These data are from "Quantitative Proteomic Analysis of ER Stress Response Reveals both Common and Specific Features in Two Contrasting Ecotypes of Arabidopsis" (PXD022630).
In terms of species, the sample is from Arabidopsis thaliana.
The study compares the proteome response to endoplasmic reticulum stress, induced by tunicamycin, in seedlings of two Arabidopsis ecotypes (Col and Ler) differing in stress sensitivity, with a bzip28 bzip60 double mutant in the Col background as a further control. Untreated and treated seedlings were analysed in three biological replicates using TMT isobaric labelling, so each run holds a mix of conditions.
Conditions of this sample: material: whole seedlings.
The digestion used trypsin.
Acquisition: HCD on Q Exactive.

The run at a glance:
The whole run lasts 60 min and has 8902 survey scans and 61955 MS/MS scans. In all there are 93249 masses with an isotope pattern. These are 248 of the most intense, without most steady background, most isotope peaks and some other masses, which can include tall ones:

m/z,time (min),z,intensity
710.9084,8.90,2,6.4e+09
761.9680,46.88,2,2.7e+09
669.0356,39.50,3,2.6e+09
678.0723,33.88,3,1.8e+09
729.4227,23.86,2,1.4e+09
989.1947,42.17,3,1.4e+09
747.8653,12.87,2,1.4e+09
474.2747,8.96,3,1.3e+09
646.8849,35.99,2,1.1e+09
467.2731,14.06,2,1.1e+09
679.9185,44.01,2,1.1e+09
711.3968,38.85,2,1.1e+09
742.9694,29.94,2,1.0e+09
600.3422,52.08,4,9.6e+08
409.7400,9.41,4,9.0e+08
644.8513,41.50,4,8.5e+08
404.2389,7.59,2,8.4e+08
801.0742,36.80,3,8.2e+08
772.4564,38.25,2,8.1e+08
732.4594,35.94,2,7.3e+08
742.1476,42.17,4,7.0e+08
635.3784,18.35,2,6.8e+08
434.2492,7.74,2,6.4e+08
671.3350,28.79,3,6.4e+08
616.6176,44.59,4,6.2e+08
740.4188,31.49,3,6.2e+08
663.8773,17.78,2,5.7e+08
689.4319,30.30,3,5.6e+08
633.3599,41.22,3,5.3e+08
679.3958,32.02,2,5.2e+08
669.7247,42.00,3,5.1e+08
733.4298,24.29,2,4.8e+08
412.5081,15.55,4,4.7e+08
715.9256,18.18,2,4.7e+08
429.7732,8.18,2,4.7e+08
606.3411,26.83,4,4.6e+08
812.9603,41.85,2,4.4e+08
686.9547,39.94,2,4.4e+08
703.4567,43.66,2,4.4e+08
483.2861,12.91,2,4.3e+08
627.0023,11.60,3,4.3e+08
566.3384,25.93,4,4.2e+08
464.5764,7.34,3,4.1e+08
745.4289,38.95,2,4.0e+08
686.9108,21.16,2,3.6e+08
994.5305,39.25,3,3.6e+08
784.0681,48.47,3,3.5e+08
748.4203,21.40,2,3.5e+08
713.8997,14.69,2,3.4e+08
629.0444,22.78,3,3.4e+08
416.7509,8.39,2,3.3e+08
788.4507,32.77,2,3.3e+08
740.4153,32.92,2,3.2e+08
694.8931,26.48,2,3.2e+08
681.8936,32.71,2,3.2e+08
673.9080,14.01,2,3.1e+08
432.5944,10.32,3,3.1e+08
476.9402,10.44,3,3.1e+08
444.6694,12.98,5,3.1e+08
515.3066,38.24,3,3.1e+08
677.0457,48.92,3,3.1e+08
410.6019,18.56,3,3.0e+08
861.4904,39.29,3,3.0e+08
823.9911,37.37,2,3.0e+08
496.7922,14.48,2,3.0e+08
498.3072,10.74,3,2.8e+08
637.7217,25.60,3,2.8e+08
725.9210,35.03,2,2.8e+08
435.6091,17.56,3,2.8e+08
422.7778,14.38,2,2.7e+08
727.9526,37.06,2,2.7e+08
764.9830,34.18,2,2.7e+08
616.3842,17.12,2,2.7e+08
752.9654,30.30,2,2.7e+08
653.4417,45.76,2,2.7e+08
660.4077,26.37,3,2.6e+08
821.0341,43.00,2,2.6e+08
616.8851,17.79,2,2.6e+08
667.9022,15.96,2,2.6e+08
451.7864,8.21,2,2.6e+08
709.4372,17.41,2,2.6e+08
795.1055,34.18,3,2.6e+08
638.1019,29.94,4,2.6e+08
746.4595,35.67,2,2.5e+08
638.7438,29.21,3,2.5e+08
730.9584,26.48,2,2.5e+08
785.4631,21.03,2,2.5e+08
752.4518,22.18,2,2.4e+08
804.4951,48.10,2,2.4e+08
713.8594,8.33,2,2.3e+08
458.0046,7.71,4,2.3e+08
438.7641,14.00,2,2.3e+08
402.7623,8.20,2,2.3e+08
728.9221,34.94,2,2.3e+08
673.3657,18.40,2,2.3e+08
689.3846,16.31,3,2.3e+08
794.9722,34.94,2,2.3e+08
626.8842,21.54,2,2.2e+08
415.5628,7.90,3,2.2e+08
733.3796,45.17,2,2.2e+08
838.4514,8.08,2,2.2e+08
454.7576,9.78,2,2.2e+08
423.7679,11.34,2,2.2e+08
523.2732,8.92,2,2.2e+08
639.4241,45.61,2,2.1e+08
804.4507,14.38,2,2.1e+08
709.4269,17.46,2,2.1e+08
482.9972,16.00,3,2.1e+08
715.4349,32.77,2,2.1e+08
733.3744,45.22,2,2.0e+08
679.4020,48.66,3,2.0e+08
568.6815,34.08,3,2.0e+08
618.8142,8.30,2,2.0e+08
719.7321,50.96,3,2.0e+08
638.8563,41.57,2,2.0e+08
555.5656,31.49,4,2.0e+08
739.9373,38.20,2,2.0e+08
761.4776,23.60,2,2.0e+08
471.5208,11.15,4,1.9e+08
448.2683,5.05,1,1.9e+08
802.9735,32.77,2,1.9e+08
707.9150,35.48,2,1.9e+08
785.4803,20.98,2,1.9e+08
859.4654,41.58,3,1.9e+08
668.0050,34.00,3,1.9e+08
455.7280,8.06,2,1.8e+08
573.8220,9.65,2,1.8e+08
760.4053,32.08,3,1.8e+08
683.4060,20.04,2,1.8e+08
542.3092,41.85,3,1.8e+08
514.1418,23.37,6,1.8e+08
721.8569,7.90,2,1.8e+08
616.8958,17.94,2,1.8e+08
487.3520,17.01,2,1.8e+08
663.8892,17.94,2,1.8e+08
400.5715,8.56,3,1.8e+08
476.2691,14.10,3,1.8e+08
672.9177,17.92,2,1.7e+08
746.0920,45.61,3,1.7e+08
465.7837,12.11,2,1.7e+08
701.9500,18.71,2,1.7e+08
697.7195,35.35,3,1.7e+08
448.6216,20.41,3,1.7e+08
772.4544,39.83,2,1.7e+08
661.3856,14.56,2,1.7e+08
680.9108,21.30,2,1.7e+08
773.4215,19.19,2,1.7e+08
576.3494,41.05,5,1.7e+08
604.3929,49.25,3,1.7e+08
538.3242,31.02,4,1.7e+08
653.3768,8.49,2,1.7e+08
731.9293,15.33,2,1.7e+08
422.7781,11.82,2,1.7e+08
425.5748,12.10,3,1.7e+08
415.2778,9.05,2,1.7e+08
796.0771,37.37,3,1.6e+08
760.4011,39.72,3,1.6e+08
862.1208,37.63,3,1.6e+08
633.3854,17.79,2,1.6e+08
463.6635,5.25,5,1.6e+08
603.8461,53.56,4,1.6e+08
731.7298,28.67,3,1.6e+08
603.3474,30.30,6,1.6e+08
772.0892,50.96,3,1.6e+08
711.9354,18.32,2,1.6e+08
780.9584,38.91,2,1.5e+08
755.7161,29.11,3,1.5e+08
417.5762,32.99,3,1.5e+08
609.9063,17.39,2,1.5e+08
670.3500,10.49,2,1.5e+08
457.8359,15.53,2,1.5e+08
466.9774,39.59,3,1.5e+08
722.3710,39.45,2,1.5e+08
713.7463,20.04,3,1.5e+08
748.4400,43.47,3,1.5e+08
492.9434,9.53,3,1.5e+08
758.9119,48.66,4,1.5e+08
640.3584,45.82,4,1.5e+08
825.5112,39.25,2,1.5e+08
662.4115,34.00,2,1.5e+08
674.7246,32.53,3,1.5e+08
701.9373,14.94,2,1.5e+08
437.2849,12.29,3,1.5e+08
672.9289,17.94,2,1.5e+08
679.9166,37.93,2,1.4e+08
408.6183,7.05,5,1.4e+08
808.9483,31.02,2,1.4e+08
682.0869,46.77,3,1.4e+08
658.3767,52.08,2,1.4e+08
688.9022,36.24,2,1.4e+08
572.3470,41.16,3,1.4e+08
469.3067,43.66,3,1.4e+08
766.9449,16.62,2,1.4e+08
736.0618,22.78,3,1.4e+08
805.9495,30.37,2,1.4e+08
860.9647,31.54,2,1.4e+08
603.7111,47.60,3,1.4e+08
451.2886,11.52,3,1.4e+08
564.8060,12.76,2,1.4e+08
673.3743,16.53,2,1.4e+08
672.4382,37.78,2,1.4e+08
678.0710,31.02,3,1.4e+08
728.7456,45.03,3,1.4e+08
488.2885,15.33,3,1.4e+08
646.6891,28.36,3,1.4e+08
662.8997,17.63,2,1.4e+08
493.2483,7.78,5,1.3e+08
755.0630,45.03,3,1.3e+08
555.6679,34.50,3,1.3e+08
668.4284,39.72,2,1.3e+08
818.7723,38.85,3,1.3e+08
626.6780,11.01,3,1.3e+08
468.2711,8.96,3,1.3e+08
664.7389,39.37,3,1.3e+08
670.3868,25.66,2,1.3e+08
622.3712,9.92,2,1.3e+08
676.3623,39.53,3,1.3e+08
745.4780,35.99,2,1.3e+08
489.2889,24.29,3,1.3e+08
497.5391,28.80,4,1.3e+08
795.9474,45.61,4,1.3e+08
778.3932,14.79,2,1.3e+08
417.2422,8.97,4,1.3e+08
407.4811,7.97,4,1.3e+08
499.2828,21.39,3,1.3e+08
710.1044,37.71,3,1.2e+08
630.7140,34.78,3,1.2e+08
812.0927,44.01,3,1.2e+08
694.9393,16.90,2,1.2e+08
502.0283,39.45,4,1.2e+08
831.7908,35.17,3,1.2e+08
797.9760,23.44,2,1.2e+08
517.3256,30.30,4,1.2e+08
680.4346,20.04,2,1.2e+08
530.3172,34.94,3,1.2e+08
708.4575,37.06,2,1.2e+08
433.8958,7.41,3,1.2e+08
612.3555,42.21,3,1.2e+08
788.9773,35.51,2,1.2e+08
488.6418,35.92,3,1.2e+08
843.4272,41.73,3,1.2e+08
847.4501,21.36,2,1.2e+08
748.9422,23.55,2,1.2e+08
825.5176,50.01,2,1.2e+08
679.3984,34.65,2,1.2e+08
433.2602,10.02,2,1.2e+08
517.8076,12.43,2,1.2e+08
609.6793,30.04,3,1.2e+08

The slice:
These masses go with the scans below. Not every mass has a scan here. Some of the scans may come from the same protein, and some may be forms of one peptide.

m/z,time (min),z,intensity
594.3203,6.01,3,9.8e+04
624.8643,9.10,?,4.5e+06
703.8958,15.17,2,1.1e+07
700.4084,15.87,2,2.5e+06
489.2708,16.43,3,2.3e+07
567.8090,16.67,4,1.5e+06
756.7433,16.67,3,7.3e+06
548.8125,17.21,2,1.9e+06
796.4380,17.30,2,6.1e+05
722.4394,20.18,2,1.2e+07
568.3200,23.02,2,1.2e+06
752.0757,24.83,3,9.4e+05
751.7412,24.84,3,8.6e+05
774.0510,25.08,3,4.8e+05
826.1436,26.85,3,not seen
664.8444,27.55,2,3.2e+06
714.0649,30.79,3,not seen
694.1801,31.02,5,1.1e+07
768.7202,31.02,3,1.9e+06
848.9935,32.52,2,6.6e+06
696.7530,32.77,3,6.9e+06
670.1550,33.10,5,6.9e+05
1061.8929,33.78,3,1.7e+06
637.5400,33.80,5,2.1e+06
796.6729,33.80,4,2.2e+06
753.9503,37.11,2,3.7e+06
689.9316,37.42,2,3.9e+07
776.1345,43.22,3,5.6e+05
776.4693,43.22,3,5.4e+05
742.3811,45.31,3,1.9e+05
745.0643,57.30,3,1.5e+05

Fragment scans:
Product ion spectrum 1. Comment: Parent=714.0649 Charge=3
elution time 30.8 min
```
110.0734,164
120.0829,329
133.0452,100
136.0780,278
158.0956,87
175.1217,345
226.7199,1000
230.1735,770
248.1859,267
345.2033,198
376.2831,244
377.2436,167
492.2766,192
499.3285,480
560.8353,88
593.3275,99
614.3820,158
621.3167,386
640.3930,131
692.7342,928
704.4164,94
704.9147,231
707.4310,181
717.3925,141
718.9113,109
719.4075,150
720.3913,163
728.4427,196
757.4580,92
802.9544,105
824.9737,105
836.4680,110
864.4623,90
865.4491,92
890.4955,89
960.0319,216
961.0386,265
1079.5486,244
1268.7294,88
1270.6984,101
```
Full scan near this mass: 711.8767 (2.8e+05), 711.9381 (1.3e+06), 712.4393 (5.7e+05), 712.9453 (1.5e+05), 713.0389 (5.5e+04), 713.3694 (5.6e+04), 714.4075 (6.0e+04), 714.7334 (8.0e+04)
Sequences that fit:
1) (+229.16)-DFEPFVDK(+229.16)PALTM(+15.99)R - fairly high, 95%
What each peak is: imm(F) (120.0829); y(1)-NH3+ (158.0956); y(1)+ (175.1217); tag ion (230.1735); b(1)+ (345.2033); b(2)+ (492.2766); a(3)+ (593.3275); b(3)+ (621.3167); y(6)-CH4SO+ (640.3930); prec-CH4SO+++ (692.7342); b(8)++ (718.9113); b(8)++ M+1 (719.4075); b(10)++ (802.9544); y(12)++ (824.9737); b(5)+ (865.4491); b(7)+ (1079.5486)

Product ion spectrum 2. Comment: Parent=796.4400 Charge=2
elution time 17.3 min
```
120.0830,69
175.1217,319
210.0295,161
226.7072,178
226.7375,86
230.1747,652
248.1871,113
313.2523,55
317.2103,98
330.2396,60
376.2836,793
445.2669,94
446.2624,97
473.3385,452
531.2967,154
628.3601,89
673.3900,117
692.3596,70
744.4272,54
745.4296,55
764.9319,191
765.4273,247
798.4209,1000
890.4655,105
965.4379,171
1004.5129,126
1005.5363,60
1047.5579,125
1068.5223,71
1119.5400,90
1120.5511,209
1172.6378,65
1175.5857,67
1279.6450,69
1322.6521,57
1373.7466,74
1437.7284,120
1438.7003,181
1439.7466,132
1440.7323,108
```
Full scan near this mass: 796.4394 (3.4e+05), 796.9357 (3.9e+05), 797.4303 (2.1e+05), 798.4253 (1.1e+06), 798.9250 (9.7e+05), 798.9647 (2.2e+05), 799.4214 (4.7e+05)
Sequences that fit:
1) (+229.16)-SQLDAMEDPK(+229.16) - high, 99%
What each peak is: tag ion (230.1747); b(1)+ (317.2103); y(1)+ (376.2836); b(2)+ (445.2669); y(2)+ (473.3385); b(4)+ (673.3900); b(5)+ (744.4272); b(7)+ (1004.5129); b(8)+ (1119.5400)

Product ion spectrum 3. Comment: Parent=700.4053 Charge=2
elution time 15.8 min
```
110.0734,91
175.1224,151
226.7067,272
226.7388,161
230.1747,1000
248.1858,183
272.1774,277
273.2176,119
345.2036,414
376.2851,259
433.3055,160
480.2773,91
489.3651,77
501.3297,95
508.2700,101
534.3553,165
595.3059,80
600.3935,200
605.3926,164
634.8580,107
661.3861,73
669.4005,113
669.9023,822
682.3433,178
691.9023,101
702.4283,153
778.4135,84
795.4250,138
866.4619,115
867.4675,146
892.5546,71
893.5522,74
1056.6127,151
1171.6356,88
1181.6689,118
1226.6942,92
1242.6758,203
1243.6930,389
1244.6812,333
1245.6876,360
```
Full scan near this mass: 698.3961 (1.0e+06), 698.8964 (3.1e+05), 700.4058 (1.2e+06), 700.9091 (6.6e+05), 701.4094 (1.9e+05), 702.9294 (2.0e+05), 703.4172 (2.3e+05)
Sequences that fit:
1) (+229.16)-DYSSLATGK(+229.16) - high, 99%
What each peak is: tag ion (230.1747); b(1)+ (345.2036); y(1)+ (376.2851); y(2)+ (433.3055); a(2)+ (480.2773); b(2)+ (508.2700); y(3)+ (534.3553); b(3)+ (595.3059); y(4)+ (605.3926); b(4)+ (682.3433); prec-NH3++ (691.9023); b(5)+ (795.4250); b(6)+ (866.4619); y(7)+ (892.5546); y(7)+ M+1 (893.5522)

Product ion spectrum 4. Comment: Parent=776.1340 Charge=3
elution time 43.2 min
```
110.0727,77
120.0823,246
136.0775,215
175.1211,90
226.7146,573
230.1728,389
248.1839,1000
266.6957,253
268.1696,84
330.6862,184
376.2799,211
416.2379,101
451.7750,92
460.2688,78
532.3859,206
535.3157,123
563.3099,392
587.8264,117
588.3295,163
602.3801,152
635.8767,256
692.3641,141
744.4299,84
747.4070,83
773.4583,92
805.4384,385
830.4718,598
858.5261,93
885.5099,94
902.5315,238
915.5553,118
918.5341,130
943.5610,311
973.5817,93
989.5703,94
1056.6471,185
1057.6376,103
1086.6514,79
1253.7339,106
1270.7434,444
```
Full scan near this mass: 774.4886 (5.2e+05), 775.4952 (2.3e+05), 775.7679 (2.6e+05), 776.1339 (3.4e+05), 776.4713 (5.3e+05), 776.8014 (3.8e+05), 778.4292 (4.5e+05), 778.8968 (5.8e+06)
Sequences that fit:
1) (+229.16)-EGFPLGIIPSLAPASDK(+229.16)R - high, 99%
What each peak is: imm(F) (120.0823); y(1)+ (175.1211); tag ion (230.1728); y(2)++ (266.6957); internal PLG (268.1696); b(2)+ (416.2379); y(6)++ (451.7750); y(2)+ (532.3859); a(3)+ (535.3157); b(3)+ (563.3099); y(10)++ (635.8767); b(5)+ (773.4583); b(6)+ (830.4718); y(6)-NH3+ (885.5099); y(6)+ (902.5315); a(7)+ (915.5553); b(7)+ (943.5610); y(7)+ (973.5817); b(8)+ (1056.6471); b(8)+ M+1 (1057.6376); y(8)+ (1086.6514); y(10)-NH3+ (1253.7339); y(10)+ (1270.7434)

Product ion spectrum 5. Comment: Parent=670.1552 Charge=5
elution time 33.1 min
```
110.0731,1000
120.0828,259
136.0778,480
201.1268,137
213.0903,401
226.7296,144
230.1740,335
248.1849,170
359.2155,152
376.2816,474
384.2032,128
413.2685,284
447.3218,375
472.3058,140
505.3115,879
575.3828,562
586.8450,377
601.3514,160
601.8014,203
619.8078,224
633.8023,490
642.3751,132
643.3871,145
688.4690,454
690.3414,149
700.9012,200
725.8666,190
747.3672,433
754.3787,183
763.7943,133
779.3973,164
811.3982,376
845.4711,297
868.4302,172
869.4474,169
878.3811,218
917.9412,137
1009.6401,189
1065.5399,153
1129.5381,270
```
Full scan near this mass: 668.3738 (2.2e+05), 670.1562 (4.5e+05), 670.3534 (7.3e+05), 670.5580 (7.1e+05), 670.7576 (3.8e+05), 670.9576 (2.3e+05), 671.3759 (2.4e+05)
Sequences that fit:
1) (+229.16)-M(+15.99)FNTEFNHIAGNPDLDLYPSHLQAK(+229.16) - high, 99%
What each peak is: imm(H) (110.0731); imm(F) (120.0828); imm(Y) (136.0778); internal PD (213.0903); tag ion (230.1740); y(1)+ (376.2816); y(5)++ (413.2685); y(2)+ (447.3218); y(7)++ (505.3115); y(3)+ (575.3828); y(8)++ (586.8450); b(8)++ (633.8023); y(9)++ (643.3871); y(4)+ (688.4690); b(9)++ (690.3414); y(10)++ (700.9012); b(10)++ (725.8666); b(11)++ (754.3787); b(12)++ (811.3982); b(5)+ (868.4302); b(5)+ M+1 (869.4474); b(7)-CH4SO+ (1065.5399); b(7)+ (1129.5381)

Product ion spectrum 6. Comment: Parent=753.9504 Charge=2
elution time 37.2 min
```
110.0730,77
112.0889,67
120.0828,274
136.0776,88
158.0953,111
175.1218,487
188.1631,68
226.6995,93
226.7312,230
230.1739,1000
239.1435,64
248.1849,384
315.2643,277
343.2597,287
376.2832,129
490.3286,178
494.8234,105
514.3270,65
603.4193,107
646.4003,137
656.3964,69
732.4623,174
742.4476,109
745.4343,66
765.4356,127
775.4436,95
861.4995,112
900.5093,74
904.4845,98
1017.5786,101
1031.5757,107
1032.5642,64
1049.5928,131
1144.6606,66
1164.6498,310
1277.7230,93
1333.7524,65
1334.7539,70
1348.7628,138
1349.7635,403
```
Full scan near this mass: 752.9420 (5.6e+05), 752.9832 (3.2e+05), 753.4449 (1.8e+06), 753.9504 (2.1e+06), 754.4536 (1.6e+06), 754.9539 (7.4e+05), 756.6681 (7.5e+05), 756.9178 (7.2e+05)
Sequences that fit:
1) (+229.16)-IFLEETSLVAR - high, 99%
What each peak is: imm(R-NH3) (112.0889); imm(F) (120.0828); y(1)-NH3+ (158.0953); y(1)+ (175.1218); tag ion (230.1739); a(1)+ (315.2643); b(1)+ (343.2597); b(2)+ (490.3286); b(3)+ (603.4193); y(6)+ (646.4003); b(4)+ (732.4623); prec-NH3++ (745.4343); y(7)+ (775.4436); b(5)+ (861.4995); y(8)+ (904.4845); y(9)+ (1017.5786); b(7)-H2O+ (1031.5757); b(7)-H2O+ M+1 (1032.5642); b(7)+ (1049.5928); b(8)-H2O+ (1144.6606); y(10)+ (1164.6498)

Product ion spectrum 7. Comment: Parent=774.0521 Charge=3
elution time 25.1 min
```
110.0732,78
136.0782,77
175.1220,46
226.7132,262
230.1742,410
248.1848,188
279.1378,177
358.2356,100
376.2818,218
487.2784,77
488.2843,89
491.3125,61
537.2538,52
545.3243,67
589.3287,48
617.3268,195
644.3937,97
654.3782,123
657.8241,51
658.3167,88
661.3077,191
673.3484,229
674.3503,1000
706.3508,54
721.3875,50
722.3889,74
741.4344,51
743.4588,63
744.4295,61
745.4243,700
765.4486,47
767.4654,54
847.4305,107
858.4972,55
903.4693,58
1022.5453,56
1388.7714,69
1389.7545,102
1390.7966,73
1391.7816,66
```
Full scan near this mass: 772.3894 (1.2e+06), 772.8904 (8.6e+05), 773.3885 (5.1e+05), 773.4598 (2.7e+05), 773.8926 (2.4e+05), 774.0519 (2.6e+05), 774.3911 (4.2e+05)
Sequences that fit:
1) (+229.16)-DVTVVDGSC(+57.02)M(+15.99)DEIYDK(+229.16) - fairly high, 90%
What each peak is: imm(Y) (136.0782); tag ion (230.1742); y(1)+ (376.2818); y(2)+ (491.3125); b(3)+ (545.3243); b(4)+ (644.3937); y(3)+ (654.3782); b(5)+ (743.4588); y(4)+ (767.4654); b(6)+ (858.4972)

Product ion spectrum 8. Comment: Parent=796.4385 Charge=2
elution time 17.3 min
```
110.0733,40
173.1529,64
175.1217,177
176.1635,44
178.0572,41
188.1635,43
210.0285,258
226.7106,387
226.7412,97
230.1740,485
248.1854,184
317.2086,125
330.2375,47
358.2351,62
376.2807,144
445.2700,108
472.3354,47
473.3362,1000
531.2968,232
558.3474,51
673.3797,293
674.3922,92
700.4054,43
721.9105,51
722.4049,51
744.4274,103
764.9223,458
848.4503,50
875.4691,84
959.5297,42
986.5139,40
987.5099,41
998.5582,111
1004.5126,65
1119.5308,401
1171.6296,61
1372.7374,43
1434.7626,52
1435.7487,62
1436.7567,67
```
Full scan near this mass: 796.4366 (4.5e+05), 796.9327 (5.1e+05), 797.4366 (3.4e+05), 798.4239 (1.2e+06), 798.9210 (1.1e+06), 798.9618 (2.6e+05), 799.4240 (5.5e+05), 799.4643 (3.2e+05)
Same precursor as scan 2 and at about the same time. The peaks in common include that scan's b(1)+, b(2)+, b(4)+, b(5)+, b(7)+, b(8)+, y(1)+ and y(2)+.
Sequences that fit:
1) (+229.16)-SQLDAMEDPK(+229.16) - high, 99%
What each peak is: tag ion (230.1740); b(1)+ (317.2086); y(1)+ (376.2807); b(2)+ (445.2700); y(2)+ (473.3362); b(3)+ (558.3474); b(4)+ (673.3797); b(4)+ M+1 (674.3922); b(5)+ (744.4274); y(5)+ (848.4503); b(6)+ (875.4691); b(7)-H2O+ (986.5139); b(7)-H2O+ M+1 (987.5099); b(7)+ (1004.5126); b(8)+ (1119.5308)

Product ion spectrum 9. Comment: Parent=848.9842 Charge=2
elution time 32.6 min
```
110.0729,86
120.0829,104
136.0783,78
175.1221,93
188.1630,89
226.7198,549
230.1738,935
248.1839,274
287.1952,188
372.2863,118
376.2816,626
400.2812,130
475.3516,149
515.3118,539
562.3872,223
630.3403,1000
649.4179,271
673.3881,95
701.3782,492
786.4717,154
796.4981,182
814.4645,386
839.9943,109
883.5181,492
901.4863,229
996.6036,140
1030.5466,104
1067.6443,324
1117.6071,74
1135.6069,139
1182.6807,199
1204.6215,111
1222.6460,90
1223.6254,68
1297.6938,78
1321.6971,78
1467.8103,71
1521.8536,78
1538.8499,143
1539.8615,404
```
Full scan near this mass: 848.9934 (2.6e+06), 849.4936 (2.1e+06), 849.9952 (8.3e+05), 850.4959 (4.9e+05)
Sequences that fit:
1) (+229.16)-GLDDAISFSSVK(+229.16) - fairly high, 90%
What each peak is: imm(F) (120.0829); tag ion (230.1738); b(1)+ (287.1952); a(2)+ (372.2863); y(1)+ (376.2816); b(2)+ (400.2812); y(2)+ (475.3516); b(3)+ (515.3118); y(3)+ (562.3872); b(4)+ (630.3403); y(4)+ (649.4179); a(5)+ (673.3881); b(5)+ (701.3782); a(6)+ (786.4717); y(5)+ (796.4981); b(6)+ (814.4645); prec-H2O++ (839.9943); y(6)+ (883.5181); b(7)+ (901.4863); y(7)+ (996.6036); b(8)-H2O+ (1030.5466); y(8)+ (1067.6443); b(9)-H2O+ (1117.6071); b(9)+ (1135.6069); y(9)+ (1182.6807); b(10)-H2O+ (1204.6215); b(10)+ (1222.6460); y(10)+ (1297.6938); b(11)+ (1321.6971)

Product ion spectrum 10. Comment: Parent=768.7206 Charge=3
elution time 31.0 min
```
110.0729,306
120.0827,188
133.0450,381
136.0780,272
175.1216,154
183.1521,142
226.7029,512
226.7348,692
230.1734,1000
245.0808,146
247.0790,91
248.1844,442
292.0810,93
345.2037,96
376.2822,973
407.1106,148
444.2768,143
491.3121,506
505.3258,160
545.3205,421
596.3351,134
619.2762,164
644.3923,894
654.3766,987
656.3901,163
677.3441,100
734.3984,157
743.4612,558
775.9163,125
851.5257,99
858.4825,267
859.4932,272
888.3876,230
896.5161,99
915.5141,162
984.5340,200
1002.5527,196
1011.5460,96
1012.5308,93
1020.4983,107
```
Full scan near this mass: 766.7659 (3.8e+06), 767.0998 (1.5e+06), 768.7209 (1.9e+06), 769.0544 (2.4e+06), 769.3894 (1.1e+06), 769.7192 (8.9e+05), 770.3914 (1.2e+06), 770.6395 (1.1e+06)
Against scan 7, this peptide measures about 15.99 Da lighter. Shared peaks include scan 7's b(3)+, b(4)+, b(5)+, b(6)+, y(1)+, y(2)+ and y(3)+.
Sequences that fit:
1) (+229.16)-DVTVVDGSC(+57.02)MDEIYDK(+229.16) - high, 99%
What each peak is: imm(C(cam)) (133.0450); imm(Y) (136.0780); tag ion (230.1734); internal DE (245.0808); internal MD (247.0790); internal C(+57.02)M (292.0810); b(1)+ (345.2037); y(1)+ (376.2822); internal C(+57.02)MD (407.1106); b(2)+ (444.2768); y(2)+ (491.3121); b(3)+ (545.3205); b(4)+ (644.3923); y(3)+ (654.3766); b(5)+ (743.4612); b(6)+ (858.4825); b(6)+ M+1 (859.4932); y(5)+ (896.5161); b(7)+ (915.5141); b(8)-H2O+ (984.5340); b(8)+ (1002.5527); y(6)+ (1011.5460)

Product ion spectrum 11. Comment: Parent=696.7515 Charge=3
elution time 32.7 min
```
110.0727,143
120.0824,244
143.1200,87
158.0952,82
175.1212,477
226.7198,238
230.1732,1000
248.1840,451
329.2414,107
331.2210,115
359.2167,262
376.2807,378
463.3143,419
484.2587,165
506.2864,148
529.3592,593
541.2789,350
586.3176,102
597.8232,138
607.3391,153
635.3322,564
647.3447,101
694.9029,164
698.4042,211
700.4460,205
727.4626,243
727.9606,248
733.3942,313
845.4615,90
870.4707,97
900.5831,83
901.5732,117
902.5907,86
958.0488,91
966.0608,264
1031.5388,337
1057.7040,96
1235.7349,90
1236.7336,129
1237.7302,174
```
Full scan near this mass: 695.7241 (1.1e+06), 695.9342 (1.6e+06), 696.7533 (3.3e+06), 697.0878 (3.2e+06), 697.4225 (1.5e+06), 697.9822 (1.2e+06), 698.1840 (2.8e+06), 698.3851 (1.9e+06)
Sequences that fit:
1) (+229.16)-EFEPLADK(+229.16)PTLTLR - high, 99%
What each peak is: imm(F) (120.0824); y(1)-NH3+ (158.0952); y(1)+ (175.1212); tag ion (230.1732); a(1)+ (331.2210); b(1)+ (359.2167); b(2)+ (506.2864); y(7)++ (529.3592); a(3)+ (607.3391); b(3)+ (635.3322); b(8)++ (694.9029); y(6)+ (700.4460); y(11)++ (727.4626); y(11)++ M+1 (727.9606); b(5)+ (845.4615); b(7)+ (1031.5388); y(7)+ (1057.7040)

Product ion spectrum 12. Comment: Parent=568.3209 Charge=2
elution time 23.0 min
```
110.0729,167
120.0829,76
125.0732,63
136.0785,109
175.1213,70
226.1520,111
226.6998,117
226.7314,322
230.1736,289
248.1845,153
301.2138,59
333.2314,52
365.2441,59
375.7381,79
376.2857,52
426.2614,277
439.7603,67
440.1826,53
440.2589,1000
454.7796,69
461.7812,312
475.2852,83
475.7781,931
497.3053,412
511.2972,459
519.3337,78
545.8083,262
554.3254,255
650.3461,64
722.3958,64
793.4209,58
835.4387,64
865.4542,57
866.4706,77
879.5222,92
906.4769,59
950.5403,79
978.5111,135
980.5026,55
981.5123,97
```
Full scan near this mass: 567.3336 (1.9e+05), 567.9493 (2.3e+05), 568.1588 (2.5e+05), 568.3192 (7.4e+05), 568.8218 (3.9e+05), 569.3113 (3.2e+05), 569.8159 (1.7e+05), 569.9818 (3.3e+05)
Sequences that fit: unidentified

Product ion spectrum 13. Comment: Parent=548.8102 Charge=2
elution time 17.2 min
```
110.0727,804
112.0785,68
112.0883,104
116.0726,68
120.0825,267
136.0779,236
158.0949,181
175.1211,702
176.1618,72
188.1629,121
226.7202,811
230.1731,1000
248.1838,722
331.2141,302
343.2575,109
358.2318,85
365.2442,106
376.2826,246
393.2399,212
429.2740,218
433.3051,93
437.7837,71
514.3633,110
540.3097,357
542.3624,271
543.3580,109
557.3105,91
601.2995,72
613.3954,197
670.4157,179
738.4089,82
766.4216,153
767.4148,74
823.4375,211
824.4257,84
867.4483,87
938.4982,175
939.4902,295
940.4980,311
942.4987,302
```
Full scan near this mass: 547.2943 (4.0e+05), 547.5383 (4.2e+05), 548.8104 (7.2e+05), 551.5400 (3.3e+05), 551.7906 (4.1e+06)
Sequences that fit:
1) (+229.16)-YFPEGVR - fairly high, 90%
What each peak is: imm(R-NH3) (112.0883); imm(F) (120.0825); imm(Y) (136.0779); y(1)-NH3+ (158.0949); y(1)+ (175.1211); tag ion (230.1731); y(3)+ (331.2141); a(1)+ (365.2442); b(1)+ (393.2399); b(2)+ (540.3097); y(5)+ (557.3105); a(4)+ (738.4089); b(4)+ (766.4216); b(4)+ M+1 (767.4148); b(5)+ (823.4375)

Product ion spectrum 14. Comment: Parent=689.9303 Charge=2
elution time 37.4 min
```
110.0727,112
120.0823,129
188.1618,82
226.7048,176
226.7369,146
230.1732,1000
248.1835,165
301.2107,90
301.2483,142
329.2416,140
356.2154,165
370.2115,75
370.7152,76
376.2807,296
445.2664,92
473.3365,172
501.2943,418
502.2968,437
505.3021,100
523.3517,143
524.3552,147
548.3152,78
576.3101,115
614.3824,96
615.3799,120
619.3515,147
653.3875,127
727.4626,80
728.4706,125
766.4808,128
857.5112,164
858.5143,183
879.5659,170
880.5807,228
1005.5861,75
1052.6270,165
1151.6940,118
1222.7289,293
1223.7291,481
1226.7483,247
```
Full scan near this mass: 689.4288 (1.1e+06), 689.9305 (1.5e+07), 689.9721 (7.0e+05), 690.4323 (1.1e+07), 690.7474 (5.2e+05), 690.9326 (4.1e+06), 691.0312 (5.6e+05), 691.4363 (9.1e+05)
Sequences that fit:
1) (+229.16)-VGDILEFK(+229.16) - high, 99%
What each peak is: imm(F) (120.0823); tag ion (230.1732); a(1)+ (301.2483); b(1)+ (329.2416); y(1)+ (376.2807); b(3)+ (501.2943); y(2)+ (523.3517); b(4)+ (614.3824); b(5)+ (727.4626)

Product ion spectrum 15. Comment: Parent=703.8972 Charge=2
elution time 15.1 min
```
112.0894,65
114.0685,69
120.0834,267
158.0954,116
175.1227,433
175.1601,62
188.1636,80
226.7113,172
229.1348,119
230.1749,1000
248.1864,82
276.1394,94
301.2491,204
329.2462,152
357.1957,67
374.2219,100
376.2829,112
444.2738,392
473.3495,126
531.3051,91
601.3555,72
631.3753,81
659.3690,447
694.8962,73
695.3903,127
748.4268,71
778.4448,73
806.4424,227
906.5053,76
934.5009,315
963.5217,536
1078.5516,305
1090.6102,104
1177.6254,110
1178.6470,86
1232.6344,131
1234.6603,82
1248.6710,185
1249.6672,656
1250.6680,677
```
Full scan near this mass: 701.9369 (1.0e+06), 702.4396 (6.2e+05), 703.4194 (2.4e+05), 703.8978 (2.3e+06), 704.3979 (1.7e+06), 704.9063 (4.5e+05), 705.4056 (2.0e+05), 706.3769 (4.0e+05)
Sequences that fit:
1) (+229.16)-VDSQFQVGAAR - high, 99%
What each peak is: imm(R-NH3) (112.0894); imm(F) (120.0834); y(1)-NH3+ (158.0954); y(1)+ (175.1227); y(2)-NH3+ (229.1348); tag ion (230.1749); internal QF (276.1394); a(1)+ (301.2491); b(1)+ (329.2462); y(4)-NH3+ (357.1957); y(4)+ (374.2219); b(2)+ (444.2738); b(3)+ (531.3051); y(6)+ (601.3555); a(4)+ (631.3753); b(4)+ (659.3690); prec-H2O++ (694.8962); prec-NH3++ (695.3903); y(7)+ (748.4268); a(5)+ (778.4448); b(5)+ (806.4424); a(6)+ (906.5053); b(6)+ (934.5009); y(9)+ (963.5217); y(10)+ (1078.5516)

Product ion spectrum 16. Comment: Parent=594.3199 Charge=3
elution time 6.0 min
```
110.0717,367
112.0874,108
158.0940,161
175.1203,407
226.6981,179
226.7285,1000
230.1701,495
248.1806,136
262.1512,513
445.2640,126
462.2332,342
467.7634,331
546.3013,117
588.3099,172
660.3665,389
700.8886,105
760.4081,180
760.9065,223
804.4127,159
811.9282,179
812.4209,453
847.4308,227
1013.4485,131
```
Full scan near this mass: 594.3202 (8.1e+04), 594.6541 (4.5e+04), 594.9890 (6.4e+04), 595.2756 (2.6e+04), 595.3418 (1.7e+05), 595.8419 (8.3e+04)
Sequences that fit:
1) (+229.16)-QSTVSDK(+229.16)DAESR - medium, 75%
What each peak is: imm(R-NH3) (112.0874); y(1)-NH3+ (158.0940); y(1)+ (175.1203); tag ion (230.1701); y(2)+ (262.1512); b(2)+ (445.2640); y(4)+ (462.2332); y(6)++ (467.7634); b(3)+ (546.3013); prec-H2O+++ (588.3099); b(8)++ (660.3665); b(10)++ (760.4081); b(10)++ M+1 (760.9065); b(6)+ (847.4308)

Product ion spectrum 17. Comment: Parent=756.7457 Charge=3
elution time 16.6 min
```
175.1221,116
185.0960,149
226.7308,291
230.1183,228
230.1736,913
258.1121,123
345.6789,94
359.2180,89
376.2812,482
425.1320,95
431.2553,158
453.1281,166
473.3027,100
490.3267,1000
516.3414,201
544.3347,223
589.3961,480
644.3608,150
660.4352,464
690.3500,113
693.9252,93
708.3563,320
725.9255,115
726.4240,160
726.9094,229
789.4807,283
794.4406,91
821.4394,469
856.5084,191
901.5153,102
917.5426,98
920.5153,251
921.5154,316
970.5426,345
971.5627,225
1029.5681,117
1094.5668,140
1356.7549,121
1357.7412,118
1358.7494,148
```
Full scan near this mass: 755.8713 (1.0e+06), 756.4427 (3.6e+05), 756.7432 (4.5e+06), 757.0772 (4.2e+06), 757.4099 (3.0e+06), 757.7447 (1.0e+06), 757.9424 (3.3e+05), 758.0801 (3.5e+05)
Sequences that fit:
1) (+229.16)-EM(+15.99)TTIVGDGTTQEAVNK(+229.16) - high, 99%
What each peak is: internal TQ (230.1183); tag ion (230.1736); internal QE (258.1121); b(1)+ (359.2180); y(1)+ (376.2812); y(2)-NH3+ (473.3027); y(2)+ (490.3267); y(3)+ (589.3961); b(4)-CH4SO+ (644.3608); y(4)+ (660.4352); b(4)-H2O+ (690.3500); b(4)+ (708.3563); y(5)+ (789.4807); b(5)+ (821.4394); b(6)-CH4SO+ (856.5084); y(6)+ (917.5426); b(6)+ (920.5153)

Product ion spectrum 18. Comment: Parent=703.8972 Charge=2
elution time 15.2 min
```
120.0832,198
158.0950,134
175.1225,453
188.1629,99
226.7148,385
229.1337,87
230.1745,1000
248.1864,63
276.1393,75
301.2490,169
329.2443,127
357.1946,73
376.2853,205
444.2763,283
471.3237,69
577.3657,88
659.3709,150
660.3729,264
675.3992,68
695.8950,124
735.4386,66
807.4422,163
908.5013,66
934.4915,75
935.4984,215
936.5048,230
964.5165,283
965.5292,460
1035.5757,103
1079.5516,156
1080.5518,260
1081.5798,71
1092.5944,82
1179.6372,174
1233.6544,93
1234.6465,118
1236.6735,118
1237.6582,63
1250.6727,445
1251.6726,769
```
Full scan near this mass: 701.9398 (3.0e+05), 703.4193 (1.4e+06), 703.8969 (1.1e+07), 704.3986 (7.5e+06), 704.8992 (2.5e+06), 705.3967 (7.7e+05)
Same precursor as scan 15 and at about the same time. Shared peaks include scan 15's b(1)+, b(2)+, b(4)+, b(6)+ and y(1)+.
Sequences that fit:
1) (+229.16)-VDSQFQVGAAR - high, 99%
What each peak is: imm(F) (120.0832); y(1)-NH3+ (158.0950); y(1)+ (175.1225); y(2)-NH3+ (229.1337); tag ion (230.1745); a(1)+ (301.2490); b(1)+ (329.2443); y(4)-NH3+ (357.1946); b(2)+ (444.2763); b(4)+ (659.3709); b(6)+ (934.4915)

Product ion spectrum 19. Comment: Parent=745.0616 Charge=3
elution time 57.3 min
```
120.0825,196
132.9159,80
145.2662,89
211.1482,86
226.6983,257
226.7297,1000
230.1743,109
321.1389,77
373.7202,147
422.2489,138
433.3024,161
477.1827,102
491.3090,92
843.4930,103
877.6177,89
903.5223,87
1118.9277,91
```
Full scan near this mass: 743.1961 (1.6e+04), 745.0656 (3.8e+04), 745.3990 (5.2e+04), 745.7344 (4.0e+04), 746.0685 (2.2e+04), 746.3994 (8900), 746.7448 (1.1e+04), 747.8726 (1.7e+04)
Sequences that fit:
1) (+42.01)-MFSSMQILPLEAPPTDGK(+229.16) - low, 60%
What each peak is: imm(F) (120.0825); tag ion (230.1743); b(2)+ (321.1389); y(5)++ (373.7202); y(6)++ (422.2489); y(2)+ (433.3024); b(4)-H2O+ (477.1827); y(6)+ (843.4930)

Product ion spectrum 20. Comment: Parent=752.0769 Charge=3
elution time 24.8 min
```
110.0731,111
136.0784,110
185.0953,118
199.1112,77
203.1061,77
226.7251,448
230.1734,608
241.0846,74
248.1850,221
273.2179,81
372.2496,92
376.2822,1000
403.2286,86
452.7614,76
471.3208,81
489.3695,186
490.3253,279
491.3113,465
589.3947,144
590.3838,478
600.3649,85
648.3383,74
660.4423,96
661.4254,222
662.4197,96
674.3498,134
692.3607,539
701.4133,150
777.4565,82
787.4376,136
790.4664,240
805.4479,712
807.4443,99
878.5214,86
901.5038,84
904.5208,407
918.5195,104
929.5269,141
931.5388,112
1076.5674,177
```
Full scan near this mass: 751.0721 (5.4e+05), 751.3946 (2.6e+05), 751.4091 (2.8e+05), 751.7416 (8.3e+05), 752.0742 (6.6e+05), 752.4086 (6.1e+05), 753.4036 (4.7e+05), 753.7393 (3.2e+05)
Sequences that fit:
1) (+229.16)-EMTTIVGDGTTQEAVN(+0.98)K(+229.16) selected as M+1 - fairly high, 90%
What each peak is: internal TT-H2O (185.0953); internal TT (203.1061); tag ion (230.1734); y(1)+ (376.2822); y(2)+ (491.3113); y(3)+ (590.3838); y(4)+ (661.4254); y(4)+ M+1 (662.4197); b(4)-H2O+ (674.3498); b(4)+ (692.3607); a(5)+ (777.4565); b(5)-H2O+ (787.4376); y(5)+ (790.4664); b(5)+ (805.4479); y(6)-NH3+ (901.5038); b(6)+ (904.5208); y(6)+ (918.5195); b(8)+ (1076.5674)

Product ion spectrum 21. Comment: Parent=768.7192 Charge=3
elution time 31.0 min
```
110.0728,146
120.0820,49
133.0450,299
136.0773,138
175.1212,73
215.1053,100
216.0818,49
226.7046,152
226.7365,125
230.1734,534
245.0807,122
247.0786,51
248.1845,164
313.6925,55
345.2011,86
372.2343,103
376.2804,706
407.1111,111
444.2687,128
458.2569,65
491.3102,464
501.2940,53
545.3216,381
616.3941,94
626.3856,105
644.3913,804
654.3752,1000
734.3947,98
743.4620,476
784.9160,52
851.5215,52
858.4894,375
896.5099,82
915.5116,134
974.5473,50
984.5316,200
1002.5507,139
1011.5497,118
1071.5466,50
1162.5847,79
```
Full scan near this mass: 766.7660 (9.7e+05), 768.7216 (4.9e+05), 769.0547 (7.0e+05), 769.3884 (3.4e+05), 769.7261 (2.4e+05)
The same precursor as scan 10 and at about the same time. Recurring here: that scan's b(5)+, b(6)+, b(7)+, b(8)+, y(1)+, y(2)+, y(3)+ and y(5)+.
Sequences that fit:
1) (+229.16)-DVTVVDGSC(+57.02)MDEIYDK(+229.16) - high, 99%
What each peak is: imm(C(cam)) (133.0450); imm(Y) (136.0773); internal VD (215.1053); tag ion (230.1734); internal DE (245.0807); internal MD (247.0786); b(1)+ (345.2011); y(1)+ (376.2804); internal C(+57.02)MD (407.1111); b(2)+ (444.2687); y(2)+ (491.3102); b(3)+ (545.3216); a(4)+ (616.3941); b(4)-H2O+ (626.3856); b(4)+ (644.3913); y(3)+ (654.3752); b(5)+ (743.4620); b(6)+ (858.4894); y(5)+ (896.5099); b(7)+ (915.5116); a(8)+ (974.5473); b(8)-H2O+ (984.5316); b(8)+ (1002.5507); b(9)+ (1162.5847)

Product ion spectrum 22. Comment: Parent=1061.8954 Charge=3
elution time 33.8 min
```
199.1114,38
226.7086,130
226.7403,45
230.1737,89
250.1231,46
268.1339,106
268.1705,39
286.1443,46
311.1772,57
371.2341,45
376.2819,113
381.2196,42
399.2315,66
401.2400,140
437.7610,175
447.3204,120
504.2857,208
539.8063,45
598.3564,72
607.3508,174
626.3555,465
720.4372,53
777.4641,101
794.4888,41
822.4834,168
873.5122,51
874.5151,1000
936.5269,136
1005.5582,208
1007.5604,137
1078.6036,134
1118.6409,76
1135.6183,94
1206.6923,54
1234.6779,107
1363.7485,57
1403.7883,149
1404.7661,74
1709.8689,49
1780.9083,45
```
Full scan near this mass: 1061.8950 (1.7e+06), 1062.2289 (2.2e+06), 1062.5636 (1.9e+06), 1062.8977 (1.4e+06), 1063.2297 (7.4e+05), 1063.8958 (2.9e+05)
Sequences that fit:
1) (+229.16)-GNPQPVNAAGVESGSDAPTSLMPGLC(+57.02)AK(+229.16) - high, 99%
What each peak is: internal PT (199.1114); tag ion (230.1737); internal GVE-H2O (268.1339); internal PGL (268.1705); internal GVE (286.1443); internal PVN (311.1772); y(1)+ (376.2819); internal PTSL (399.2315); b(2)+ (401.2400); y(6)++ (437.7610); y(2)+ (447.3204); a(4)+ (598.3564); y(3)+ (607.3508); b(4)+ (626.3555); y(4)+ (720.4372); y(5)+ (777.4641); a(6)+ (794.4888); b(6)+ (822.4834); y(6)+ (874.5151); b(7)+ (936.5269); y(7)+ (1005.5582); b(8)+ (1007.5604); b(9)+ (1078.6036); y(8)+ (1118.6409); b(10)+ (1135.6183); a(11)+ (1206.6923); b(11)+ (1234.6779); b(12)+ (1363.7485); y(11)+ (1403.7883); b(16)+ (1709.8689); b(17)+ (1780.9083)

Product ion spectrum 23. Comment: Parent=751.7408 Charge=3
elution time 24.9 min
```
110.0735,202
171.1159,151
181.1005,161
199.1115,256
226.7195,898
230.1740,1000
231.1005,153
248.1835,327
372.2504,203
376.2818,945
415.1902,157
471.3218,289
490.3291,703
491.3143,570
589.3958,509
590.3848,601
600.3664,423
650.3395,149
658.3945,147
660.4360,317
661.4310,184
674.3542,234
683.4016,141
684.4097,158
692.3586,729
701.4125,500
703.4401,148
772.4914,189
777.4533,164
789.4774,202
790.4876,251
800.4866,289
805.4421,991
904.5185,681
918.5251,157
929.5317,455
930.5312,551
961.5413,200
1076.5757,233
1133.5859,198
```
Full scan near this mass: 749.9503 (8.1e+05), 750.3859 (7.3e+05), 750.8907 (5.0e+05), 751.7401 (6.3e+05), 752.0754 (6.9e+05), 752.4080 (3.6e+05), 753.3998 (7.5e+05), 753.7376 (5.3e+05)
Compared with scan 17, this peptide measures about 15.01 Da lighter. Shared peaks include that scan's y(1)+, y(2)+, y(3)+, y(4)+ and y(5)+.
Sequences that fit:
1) (+229.16)-EMTTIVGDGTTQ(+0.98)EAVNK(+229.16) - medium, 65%
2) (+229.16)-EMTTIVGDGTTQEAVN(+0.98)K(+229.16) - very low, 15%
3) (+229.16)-EMTTIVGDGTTQEAVNK(+229.16) selected as M+1 - very low, 10%
What each peak is (top candidate): internal AV (171.1159); tag ion (230.1740); internal TQ(+0.98) (231.1005); y(1)+ (376.2818); y(2)+ (490.3291); y(3)+ (589.3958); y(4)+ (660.4360); y(4)+ M+1 (661.4310); b(4)-H2O+ (674.3542); b(4)+ (692.3586); a(5)+ (777.4533); y(5)+ (789.4774); b(5)+ (805.4421); b(6)+ (904.5185); y(6)+ (918.5251); b(7)+ (961.5413); b(8)+ (1076.5757); b(9)+ (1133.5859)

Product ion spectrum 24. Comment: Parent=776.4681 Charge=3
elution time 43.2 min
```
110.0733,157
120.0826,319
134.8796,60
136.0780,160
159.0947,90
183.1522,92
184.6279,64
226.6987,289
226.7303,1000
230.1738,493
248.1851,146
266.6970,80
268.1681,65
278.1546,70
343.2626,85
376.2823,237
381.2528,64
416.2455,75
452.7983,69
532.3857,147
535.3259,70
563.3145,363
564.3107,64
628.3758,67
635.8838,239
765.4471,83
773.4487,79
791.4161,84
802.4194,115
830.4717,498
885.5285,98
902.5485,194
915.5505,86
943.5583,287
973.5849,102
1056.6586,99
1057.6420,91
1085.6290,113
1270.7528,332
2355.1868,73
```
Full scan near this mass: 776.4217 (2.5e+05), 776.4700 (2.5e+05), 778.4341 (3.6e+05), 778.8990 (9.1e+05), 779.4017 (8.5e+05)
Sequences that fit:
1) (+229.16)-EGFPLGIIPSLAPASDK(+229.16)R selected as M+1 - high, 99%
What each peak is: imm(F) (120.0826); tag ion (230.1738); y(2)++ (266.6970); internal PLG (268.1681); internal PLGI (381.2528); b(2)+ (416.2455); y(2)+ (532.3857); a(3)+ (535.3259); b(3)+ (563.3145); b(3)+ M+1 (564.3107); y(10)++ (635.8838); b(5)+ (773.4487); b(6)+ (830.4717); y(6)-NH3+ (885.5285); y(6)+ (902.5485); b(7)+ (943.5583); y(7)+ (973.5849); b(8)+ (1056.6586); y(10)+ (1270.7528)

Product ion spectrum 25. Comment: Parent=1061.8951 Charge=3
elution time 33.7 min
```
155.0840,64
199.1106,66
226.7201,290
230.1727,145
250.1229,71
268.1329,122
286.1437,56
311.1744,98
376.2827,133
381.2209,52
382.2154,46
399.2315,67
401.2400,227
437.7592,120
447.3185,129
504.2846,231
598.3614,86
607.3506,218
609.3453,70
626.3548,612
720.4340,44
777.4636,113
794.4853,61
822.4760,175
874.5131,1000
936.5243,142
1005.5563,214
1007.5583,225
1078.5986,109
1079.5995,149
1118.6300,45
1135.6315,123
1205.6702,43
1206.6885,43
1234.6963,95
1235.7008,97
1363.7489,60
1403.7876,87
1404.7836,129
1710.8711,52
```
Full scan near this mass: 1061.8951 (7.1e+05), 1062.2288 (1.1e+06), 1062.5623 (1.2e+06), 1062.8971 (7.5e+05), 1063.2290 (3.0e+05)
The same precursor as scan 22 and at about the same time. Recurring here: scan 22's y(3)+, y(4)+, y(5)+, y(6)+, y(6)++, y(7)+, y(8)+ and y(11)+.
Sequences that fit:
1) (+229.16)-GNPQPVNAAGVESGSDAPTSLMPGLC(+57.02)AK(+229.16) - high, 99%
What each peak is: internal PG (155.0840); internal PT (199.1106); tag ion (230.1727); internal GVE-H2O (268.1329); internal GVE (286.1437); internal PVN (311.1744); y(1)+ (376.2827); internal PVNA (382.2154); internal PTSL (399.2315); b(2)+ (401.2400); y(6)++ (437.7592); y(2)+ (447.3185); a(4)+ (598.3614); y(3)+ (607.3506); b(4)+ (626.3548); y(4)+ (720.4340); y(5)+ (777.4636); a(6)+ (794.4853); b(6)+ (822.4760); y(6)+ (874.5131); b(7)+ (936.5243); y(7)+ (1005.5563); b(8)+ (1007.5583); b(9)+ (1078.5986); y(8)+ (1118.6300); b(10)+ (1135.6315); y(9)+ (1205.6702); a(11)+ (1206.6885); b(11)+ (1234.6963); b(11)+ M+1 (1235.7008); b(12)+ (1363.7489); y(11)+ (1403.7876); y(11)+ M+1 (1404.7836)

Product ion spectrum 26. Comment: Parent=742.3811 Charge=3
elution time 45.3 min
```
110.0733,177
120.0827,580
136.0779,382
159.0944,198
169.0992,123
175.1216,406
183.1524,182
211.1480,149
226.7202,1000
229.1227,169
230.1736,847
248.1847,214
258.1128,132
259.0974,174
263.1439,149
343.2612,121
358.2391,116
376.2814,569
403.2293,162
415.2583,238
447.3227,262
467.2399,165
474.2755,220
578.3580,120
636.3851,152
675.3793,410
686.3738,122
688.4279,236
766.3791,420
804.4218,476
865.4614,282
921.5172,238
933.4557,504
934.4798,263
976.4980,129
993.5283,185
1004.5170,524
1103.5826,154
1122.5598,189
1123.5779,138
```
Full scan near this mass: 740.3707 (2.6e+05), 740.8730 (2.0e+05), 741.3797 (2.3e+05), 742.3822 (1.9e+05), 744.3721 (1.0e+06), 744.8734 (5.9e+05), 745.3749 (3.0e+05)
Sequences that fit:
1) (+229.16)-QGPYEEAVEQVYEALDR - high, 99%
What each peak is: imm(Y) (136.0779); y(1)+ (175.1216); y(4)-NH3++ (229.1227); tag ion (230.1736); internal EQ (258.1128); internal EE (259.0974); internal VY (263.1439); b(1)+ (358.2391); y(3)+ (403.2293); b(2)+ (415.2583); y(4)+ (474.2755); b(4)+ (675.3793); y(6)+ (766.3791); b(5)+ (804.4218); y(7)+ (865.4614); b(6)+ (933.4557); y(16)++ (934.4798); y(8)-NH3+ (976.4980); y(8)+ (993.5283); b(7)+ (1004.5170); b(8)+ (1103.5826); y(9)+ (1122.5598); y(9)+ M+1 (1123.5779)

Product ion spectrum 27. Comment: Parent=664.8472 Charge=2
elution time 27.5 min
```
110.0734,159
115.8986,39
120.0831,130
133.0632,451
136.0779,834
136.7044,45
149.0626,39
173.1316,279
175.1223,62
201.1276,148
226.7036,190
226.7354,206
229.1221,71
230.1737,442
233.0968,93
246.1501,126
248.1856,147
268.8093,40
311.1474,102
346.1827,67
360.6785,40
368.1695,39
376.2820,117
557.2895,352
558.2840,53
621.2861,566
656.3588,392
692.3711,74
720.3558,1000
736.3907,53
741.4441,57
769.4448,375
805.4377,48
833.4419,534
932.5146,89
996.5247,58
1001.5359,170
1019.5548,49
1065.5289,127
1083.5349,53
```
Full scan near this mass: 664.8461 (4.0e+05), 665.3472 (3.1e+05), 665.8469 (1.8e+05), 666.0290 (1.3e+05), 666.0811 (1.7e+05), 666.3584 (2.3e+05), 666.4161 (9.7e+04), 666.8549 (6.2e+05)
Sequences that fit:
1) (+229.16)-M(+15.99)EDVIYSLN - high, 99%
What each peak is: y(1)+ (133.0632); imm(Y) (136.0779); internal SL-CO (173.1316); internal SL (201.1276); y(2)-NH3+ (229.1221); tag ion (230.1737); y(2)+ (246.1501); b(3)-CH4SO+ (557.2895); b(3)-CH4SO+ M+1 (558.2840); b(3)+ (621.2861); b(4)-CH4SO+ (656.3588); a(4)+ (692.3711); b(4)+ (720.3558); b(5)-CH4SO+ (769.4448); a(5)+ (805.4377); b(5)+ (833.4419); b(6)-CH4SO+ (932.5146); b(7)-CH4SO+ (1019.5548); b(7)-H2O+ (1065.5289); b(7)+ (1083.5349)

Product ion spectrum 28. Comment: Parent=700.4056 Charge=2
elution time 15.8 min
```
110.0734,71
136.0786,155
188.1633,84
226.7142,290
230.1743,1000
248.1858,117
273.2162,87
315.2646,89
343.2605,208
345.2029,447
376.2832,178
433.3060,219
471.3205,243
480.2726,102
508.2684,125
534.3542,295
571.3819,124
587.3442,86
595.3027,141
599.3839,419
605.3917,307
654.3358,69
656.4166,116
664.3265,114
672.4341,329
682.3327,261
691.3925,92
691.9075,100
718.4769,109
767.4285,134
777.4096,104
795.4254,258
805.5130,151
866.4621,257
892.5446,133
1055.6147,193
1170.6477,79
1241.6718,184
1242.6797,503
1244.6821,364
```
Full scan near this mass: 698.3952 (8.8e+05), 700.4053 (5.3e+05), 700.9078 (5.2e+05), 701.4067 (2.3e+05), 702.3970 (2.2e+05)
Same precursor as scan 3 and at about the same time. Recurring here: that scan's b(4)+, b(5)+, b(6)+, y(1)+, y(2)+, y(3)+, y(4)+ and y(7)+.
Sequences that fit:
1) (+229.16)-DYSSLATGK(+229.16) - high, 99%
What each peak is: imm(Y) (136.0786); tag ion (230.1743); b(1)+ (345.2029); y(1)+ (376.2832); y(2)+ (433.3060); a(2)+ (480.2726); b(2)+ (508.2684); y(3)+ (534.3542); b(3)+ (595.3027); y(4)+ (605.3917); a(4)+ (654.3358); b(4)-H2O+ (664.3265); b(4)+ (682.3327); y(5)+ (718.4769); a(5)+ (767.4285); b(5)-H2O+ (777.4096); b(5)+ (795.4254); y(6)+ (805.5130); b(6)+ (866.4621); y(7)+ (892.5446); y(8)+ (1055.6147)

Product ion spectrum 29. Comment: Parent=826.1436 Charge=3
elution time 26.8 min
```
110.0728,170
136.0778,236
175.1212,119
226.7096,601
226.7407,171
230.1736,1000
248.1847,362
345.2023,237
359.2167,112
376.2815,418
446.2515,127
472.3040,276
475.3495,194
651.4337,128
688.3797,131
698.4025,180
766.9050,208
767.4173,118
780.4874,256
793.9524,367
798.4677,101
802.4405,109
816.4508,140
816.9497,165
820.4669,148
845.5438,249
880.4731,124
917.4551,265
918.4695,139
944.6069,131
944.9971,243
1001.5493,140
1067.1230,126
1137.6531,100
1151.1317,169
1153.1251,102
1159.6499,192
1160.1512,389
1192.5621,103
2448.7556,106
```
Sequences that fit:
1) (+229.16)-DTLENDEEK(+229.16)VGAEIVK(+229.16) - high, 99%
What each peak is: tag ion (230.1736); b(1)+ (345.2023); y(1)+ (376.2815); b(2)+ (446.2515); y(2)+ (475.3495); y(8)++ (651.4337); b(4)+ (688.3797); b(9)++ (766.9050); b(9)++ M+1 (767.4173); y(10)++ (780.4874); b(5)+ (802.4405); b(10)++ (816.4508); b(10)++ M+1 (816.9497); prec-NH3+++ (820.4669); y(6)+ (845.5438); b(12)++ (880.4731); b(6)+ (917.4551); b(6)+ M+1 (918.4695); y(7)+ (944.6069); b(13)++ (944.9971); b(14)++ (1001.5493)

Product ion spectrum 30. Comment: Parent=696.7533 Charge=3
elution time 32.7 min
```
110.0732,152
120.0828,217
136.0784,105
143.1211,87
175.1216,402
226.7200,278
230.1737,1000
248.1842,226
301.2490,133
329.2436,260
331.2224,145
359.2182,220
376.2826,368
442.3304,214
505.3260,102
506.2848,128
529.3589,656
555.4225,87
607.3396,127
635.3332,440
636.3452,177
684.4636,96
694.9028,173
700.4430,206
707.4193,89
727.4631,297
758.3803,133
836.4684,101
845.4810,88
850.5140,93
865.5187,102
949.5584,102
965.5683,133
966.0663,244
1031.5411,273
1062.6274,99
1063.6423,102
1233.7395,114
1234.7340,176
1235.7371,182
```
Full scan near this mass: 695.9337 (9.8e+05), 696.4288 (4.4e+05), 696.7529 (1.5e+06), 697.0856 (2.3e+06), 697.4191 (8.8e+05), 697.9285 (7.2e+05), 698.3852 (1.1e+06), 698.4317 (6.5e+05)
Same precursor as scan 11 and at about the same time. Shared peaks include that scan's b(3)+, b(5)+, b(7)+, b(8)++, y(1)+, y(6)+, y(7)++ and y(11)++.
Sequences that fit:
1) (+229.16)-EFEPLADK(+229.16)PTLTLR - high, 99%
What each peak is: imm(F) (120.0828); y(1)+ (175.1216); tag ion (230.1737); a(1)+ (331.2224); b(1)+ (359.2182); b(2)+ (506.2848); y(7)++ (529.3589); a(3)+ (607.3396); b(3)+ (635.3332); b(3)+ M+1 (636.3452); b(8)++ (694.9028); y(6)+ (700.4430); y(11)++ (727.4631); b(5)+ (845.4810); y(13)++ (865.5187); b(7)+ (1031.5411)

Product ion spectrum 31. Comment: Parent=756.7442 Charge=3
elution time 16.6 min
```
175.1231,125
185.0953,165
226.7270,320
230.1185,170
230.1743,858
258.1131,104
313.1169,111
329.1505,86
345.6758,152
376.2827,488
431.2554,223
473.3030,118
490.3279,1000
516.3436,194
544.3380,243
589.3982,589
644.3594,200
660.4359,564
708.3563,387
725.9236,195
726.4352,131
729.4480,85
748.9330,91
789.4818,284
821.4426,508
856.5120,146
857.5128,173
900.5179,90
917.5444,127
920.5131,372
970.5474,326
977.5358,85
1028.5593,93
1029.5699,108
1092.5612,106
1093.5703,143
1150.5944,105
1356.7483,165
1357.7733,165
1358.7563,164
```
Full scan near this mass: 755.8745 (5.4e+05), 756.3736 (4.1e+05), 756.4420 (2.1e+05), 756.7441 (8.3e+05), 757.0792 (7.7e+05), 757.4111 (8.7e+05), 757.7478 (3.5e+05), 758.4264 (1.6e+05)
Same precursor as scan 17 and at about the same time. The peaks in common include scan 17's b(5)+, b(6)+, y(1)+, y(2)+, y(3)+, y(4)+, y(5)+ and y(6)+.
Sequences that fit:
1) (+229.16)-EM(+15.99)TTIVGDGTTQEAVNK(+229.16) - high, 99%
What each peak is: internal TQ (230.1185); tag ion (230.1743); internal QE (258.1131); internal QEA (329.1505); y(1)+ (376.2827); y(2)-NH3+ (473.3030); y(2)+ (490.3279); y(3)+ (589.3982); b(4)-CH4SO+ (644.3594); y(4)+ (660.4359); b(4)+ (708.3563); y(5)+ (789.4818); b(5)+ (821.4426); b(6)-CH4SO+ (856.5120); y(6)-NH3+ (900.5179); y(6)+ (917.5444); b(6)+ (920.5131); b(7)+ (977.5358); b(8)-CH4SO+ (1028.5593); b(8)-CH4SO+ M+1 (1029.5699); b(8)+ (1092.5612); b(8)+ M+1 (1093.5703)

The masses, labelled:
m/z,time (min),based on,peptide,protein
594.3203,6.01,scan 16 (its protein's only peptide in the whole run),(+229.16)-QSTVSDK(+229.16)DAESR (uncertain),"LOX3, if the peptide is right (rests on one peptide)"
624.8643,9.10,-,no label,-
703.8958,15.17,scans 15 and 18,(+229.16)-VDSQFQVGAAR,Expressed protein (O80503)
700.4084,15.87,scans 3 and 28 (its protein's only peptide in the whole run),(+229.16)-DYSSLATGK(+229.16),hypothetical protein (A0A178W4J6) (rests on one peptide)
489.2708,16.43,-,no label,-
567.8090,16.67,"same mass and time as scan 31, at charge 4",(+229.16)-EM(+15.99)TTIVGDGTTQEAVNK(+229.16),CPN60B2
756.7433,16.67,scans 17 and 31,(+229.16)-EM(+15.99)TTIVGDGTTQEAVNK(+229.16),CPN60B2
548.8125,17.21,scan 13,(+229.16)-YFPEGVR,non-specific serine/threonine protein kinase (A0A7G2E038) (or a close relative)
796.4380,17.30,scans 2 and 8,(+229.16)-SQLDAMEDPK(+229.16),hypothetical protein (A0A654EBB4)
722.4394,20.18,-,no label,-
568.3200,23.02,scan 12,no label,-
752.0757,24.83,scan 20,(+229.16)-EMTTIVGDGTTQEAVN(+0.98)K(+229.16) selected as M+1,CPN60B2
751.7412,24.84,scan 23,(+229.16)-EMTTIVGDGTTQ(+0.98)EAVNK(+229.16) (uncertain),CPN60B2
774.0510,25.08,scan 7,(+229.16)-DVTVVDGSC(+57.02)M(+15.99)DEIYDK(+229.16),hypothetical protein (A0A654EBB4)
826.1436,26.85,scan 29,(+229.16)-DTLENDEEK(+229.16)VGAEIVK(+229.16),CPN60B2
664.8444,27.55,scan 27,(+229.16)-M(+15.99)EDVIYSLN,Expressed protein (O80503)
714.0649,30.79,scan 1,(+229.16)-DFEPFVDK(+229.16)PALTM(+15.99)R,a variant or close relative of non-specific serine/threonine protein kinase (A0A7G2E038)
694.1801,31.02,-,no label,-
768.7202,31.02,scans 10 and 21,(+229.16)-DVTVVDGSC(+57.02)MDEIYDK(+229.16),hypothetical protein (A0A654EBB4)
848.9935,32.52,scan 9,(+229.16)-GLDDAISFSSVK(+229.16),hypothetical protein (A0A7G2EZL9)
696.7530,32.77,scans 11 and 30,(+229.16)-EFEPLADK(+229.16)PTLTLR,non-specific serine/threonine protein kinase (A0A7G2E038)
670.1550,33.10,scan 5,(+229.16)-M(+15.99)FNTEFNHIAGNPDLDLYPSHLQAK(+229.16),hypothetical protein (A0A7G2EZL9)
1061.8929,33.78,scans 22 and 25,(+229.16)-GNPQPVNAAGVESGSDAPTSLMPGLC(+57.02)AK(+229.16),Expressed protein (O80503)
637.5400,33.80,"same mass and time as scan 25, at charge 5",(+229.16)-GNPQPVNAAGVESGSDAPTSLMPGLC(+57.02)AK(+229.16),Expressed protein (O80503)
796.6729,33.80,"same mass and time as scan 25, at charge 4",(+229.16)-GNPQPVNAAGVESGSDAPTSLMPGLC(+57.02)AK(+229.16),Expressed protein (O80503)
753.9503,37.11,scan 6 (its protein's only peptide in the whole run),(+229.16)-IFLEETSLVAR,LCY1 (rests on one peptide)
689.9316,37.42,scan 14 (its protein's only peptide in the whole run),(+229.16)-VGDILEFK(+229.16),At2g44790 (rests on one peptide)
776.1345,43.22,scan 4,(+229.16)-EGFPLGIIPSLAPASDK(+229.16)R,Expressed protein (O80503)
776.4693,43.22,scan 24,(+229.16)-EGFPLGIIPSLAPASDK(+229.16)R selected as M+1,Expressed protein (O80503)
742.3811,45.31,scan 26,(+229.16)-QGPYEEAVEQVYEALDR,hypothetical protein (A0A7G2EZL9)
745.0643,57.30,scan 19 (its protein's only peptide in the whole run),(+42.01)-MFSSMQILPLEAPPTDGK(+229.16) (uncertain),"At1g14650, if the peptide is right (rests on one peptide)"

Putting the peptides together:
- Scans 1, 11, 13 and 30: 3 peptides of non-specific serine/threonine protein kinase (AT9943_LOCUS3650, A0A7G2E038) or of its close relatives.
- Scans 2, 7, 8, 10 and 21: 2 peptides of hypothetical protein (At1g03030, A0A654EBB4). These scans cover residues 62-77 and 153-162 of its 301 residues.
- Scans 4, 15, 18, 22, 24, 25 and 27: 4 peptides of Expressed protein (At2g44640, O80503). These scans cover residues 56-73, 228-255 and 401-420 of its 451 residues.
- Scans 5, 9 and 26: 3 peptides of hypothetical protein (AT9943_LOCUS16128, A0A7G2EZL9). These scans cover residues 1436-1447, 1524-1548 and 1573-1589 of its 1761 residues.
- Scans 17, 20, 23, 29 and 31: 2 peptides of Chaperonin 60 subunit beta 2, chloroplastic (CPN60B2, Q9LJE4). These scans cover residues 378-394 and 481-496 of its 596 residues.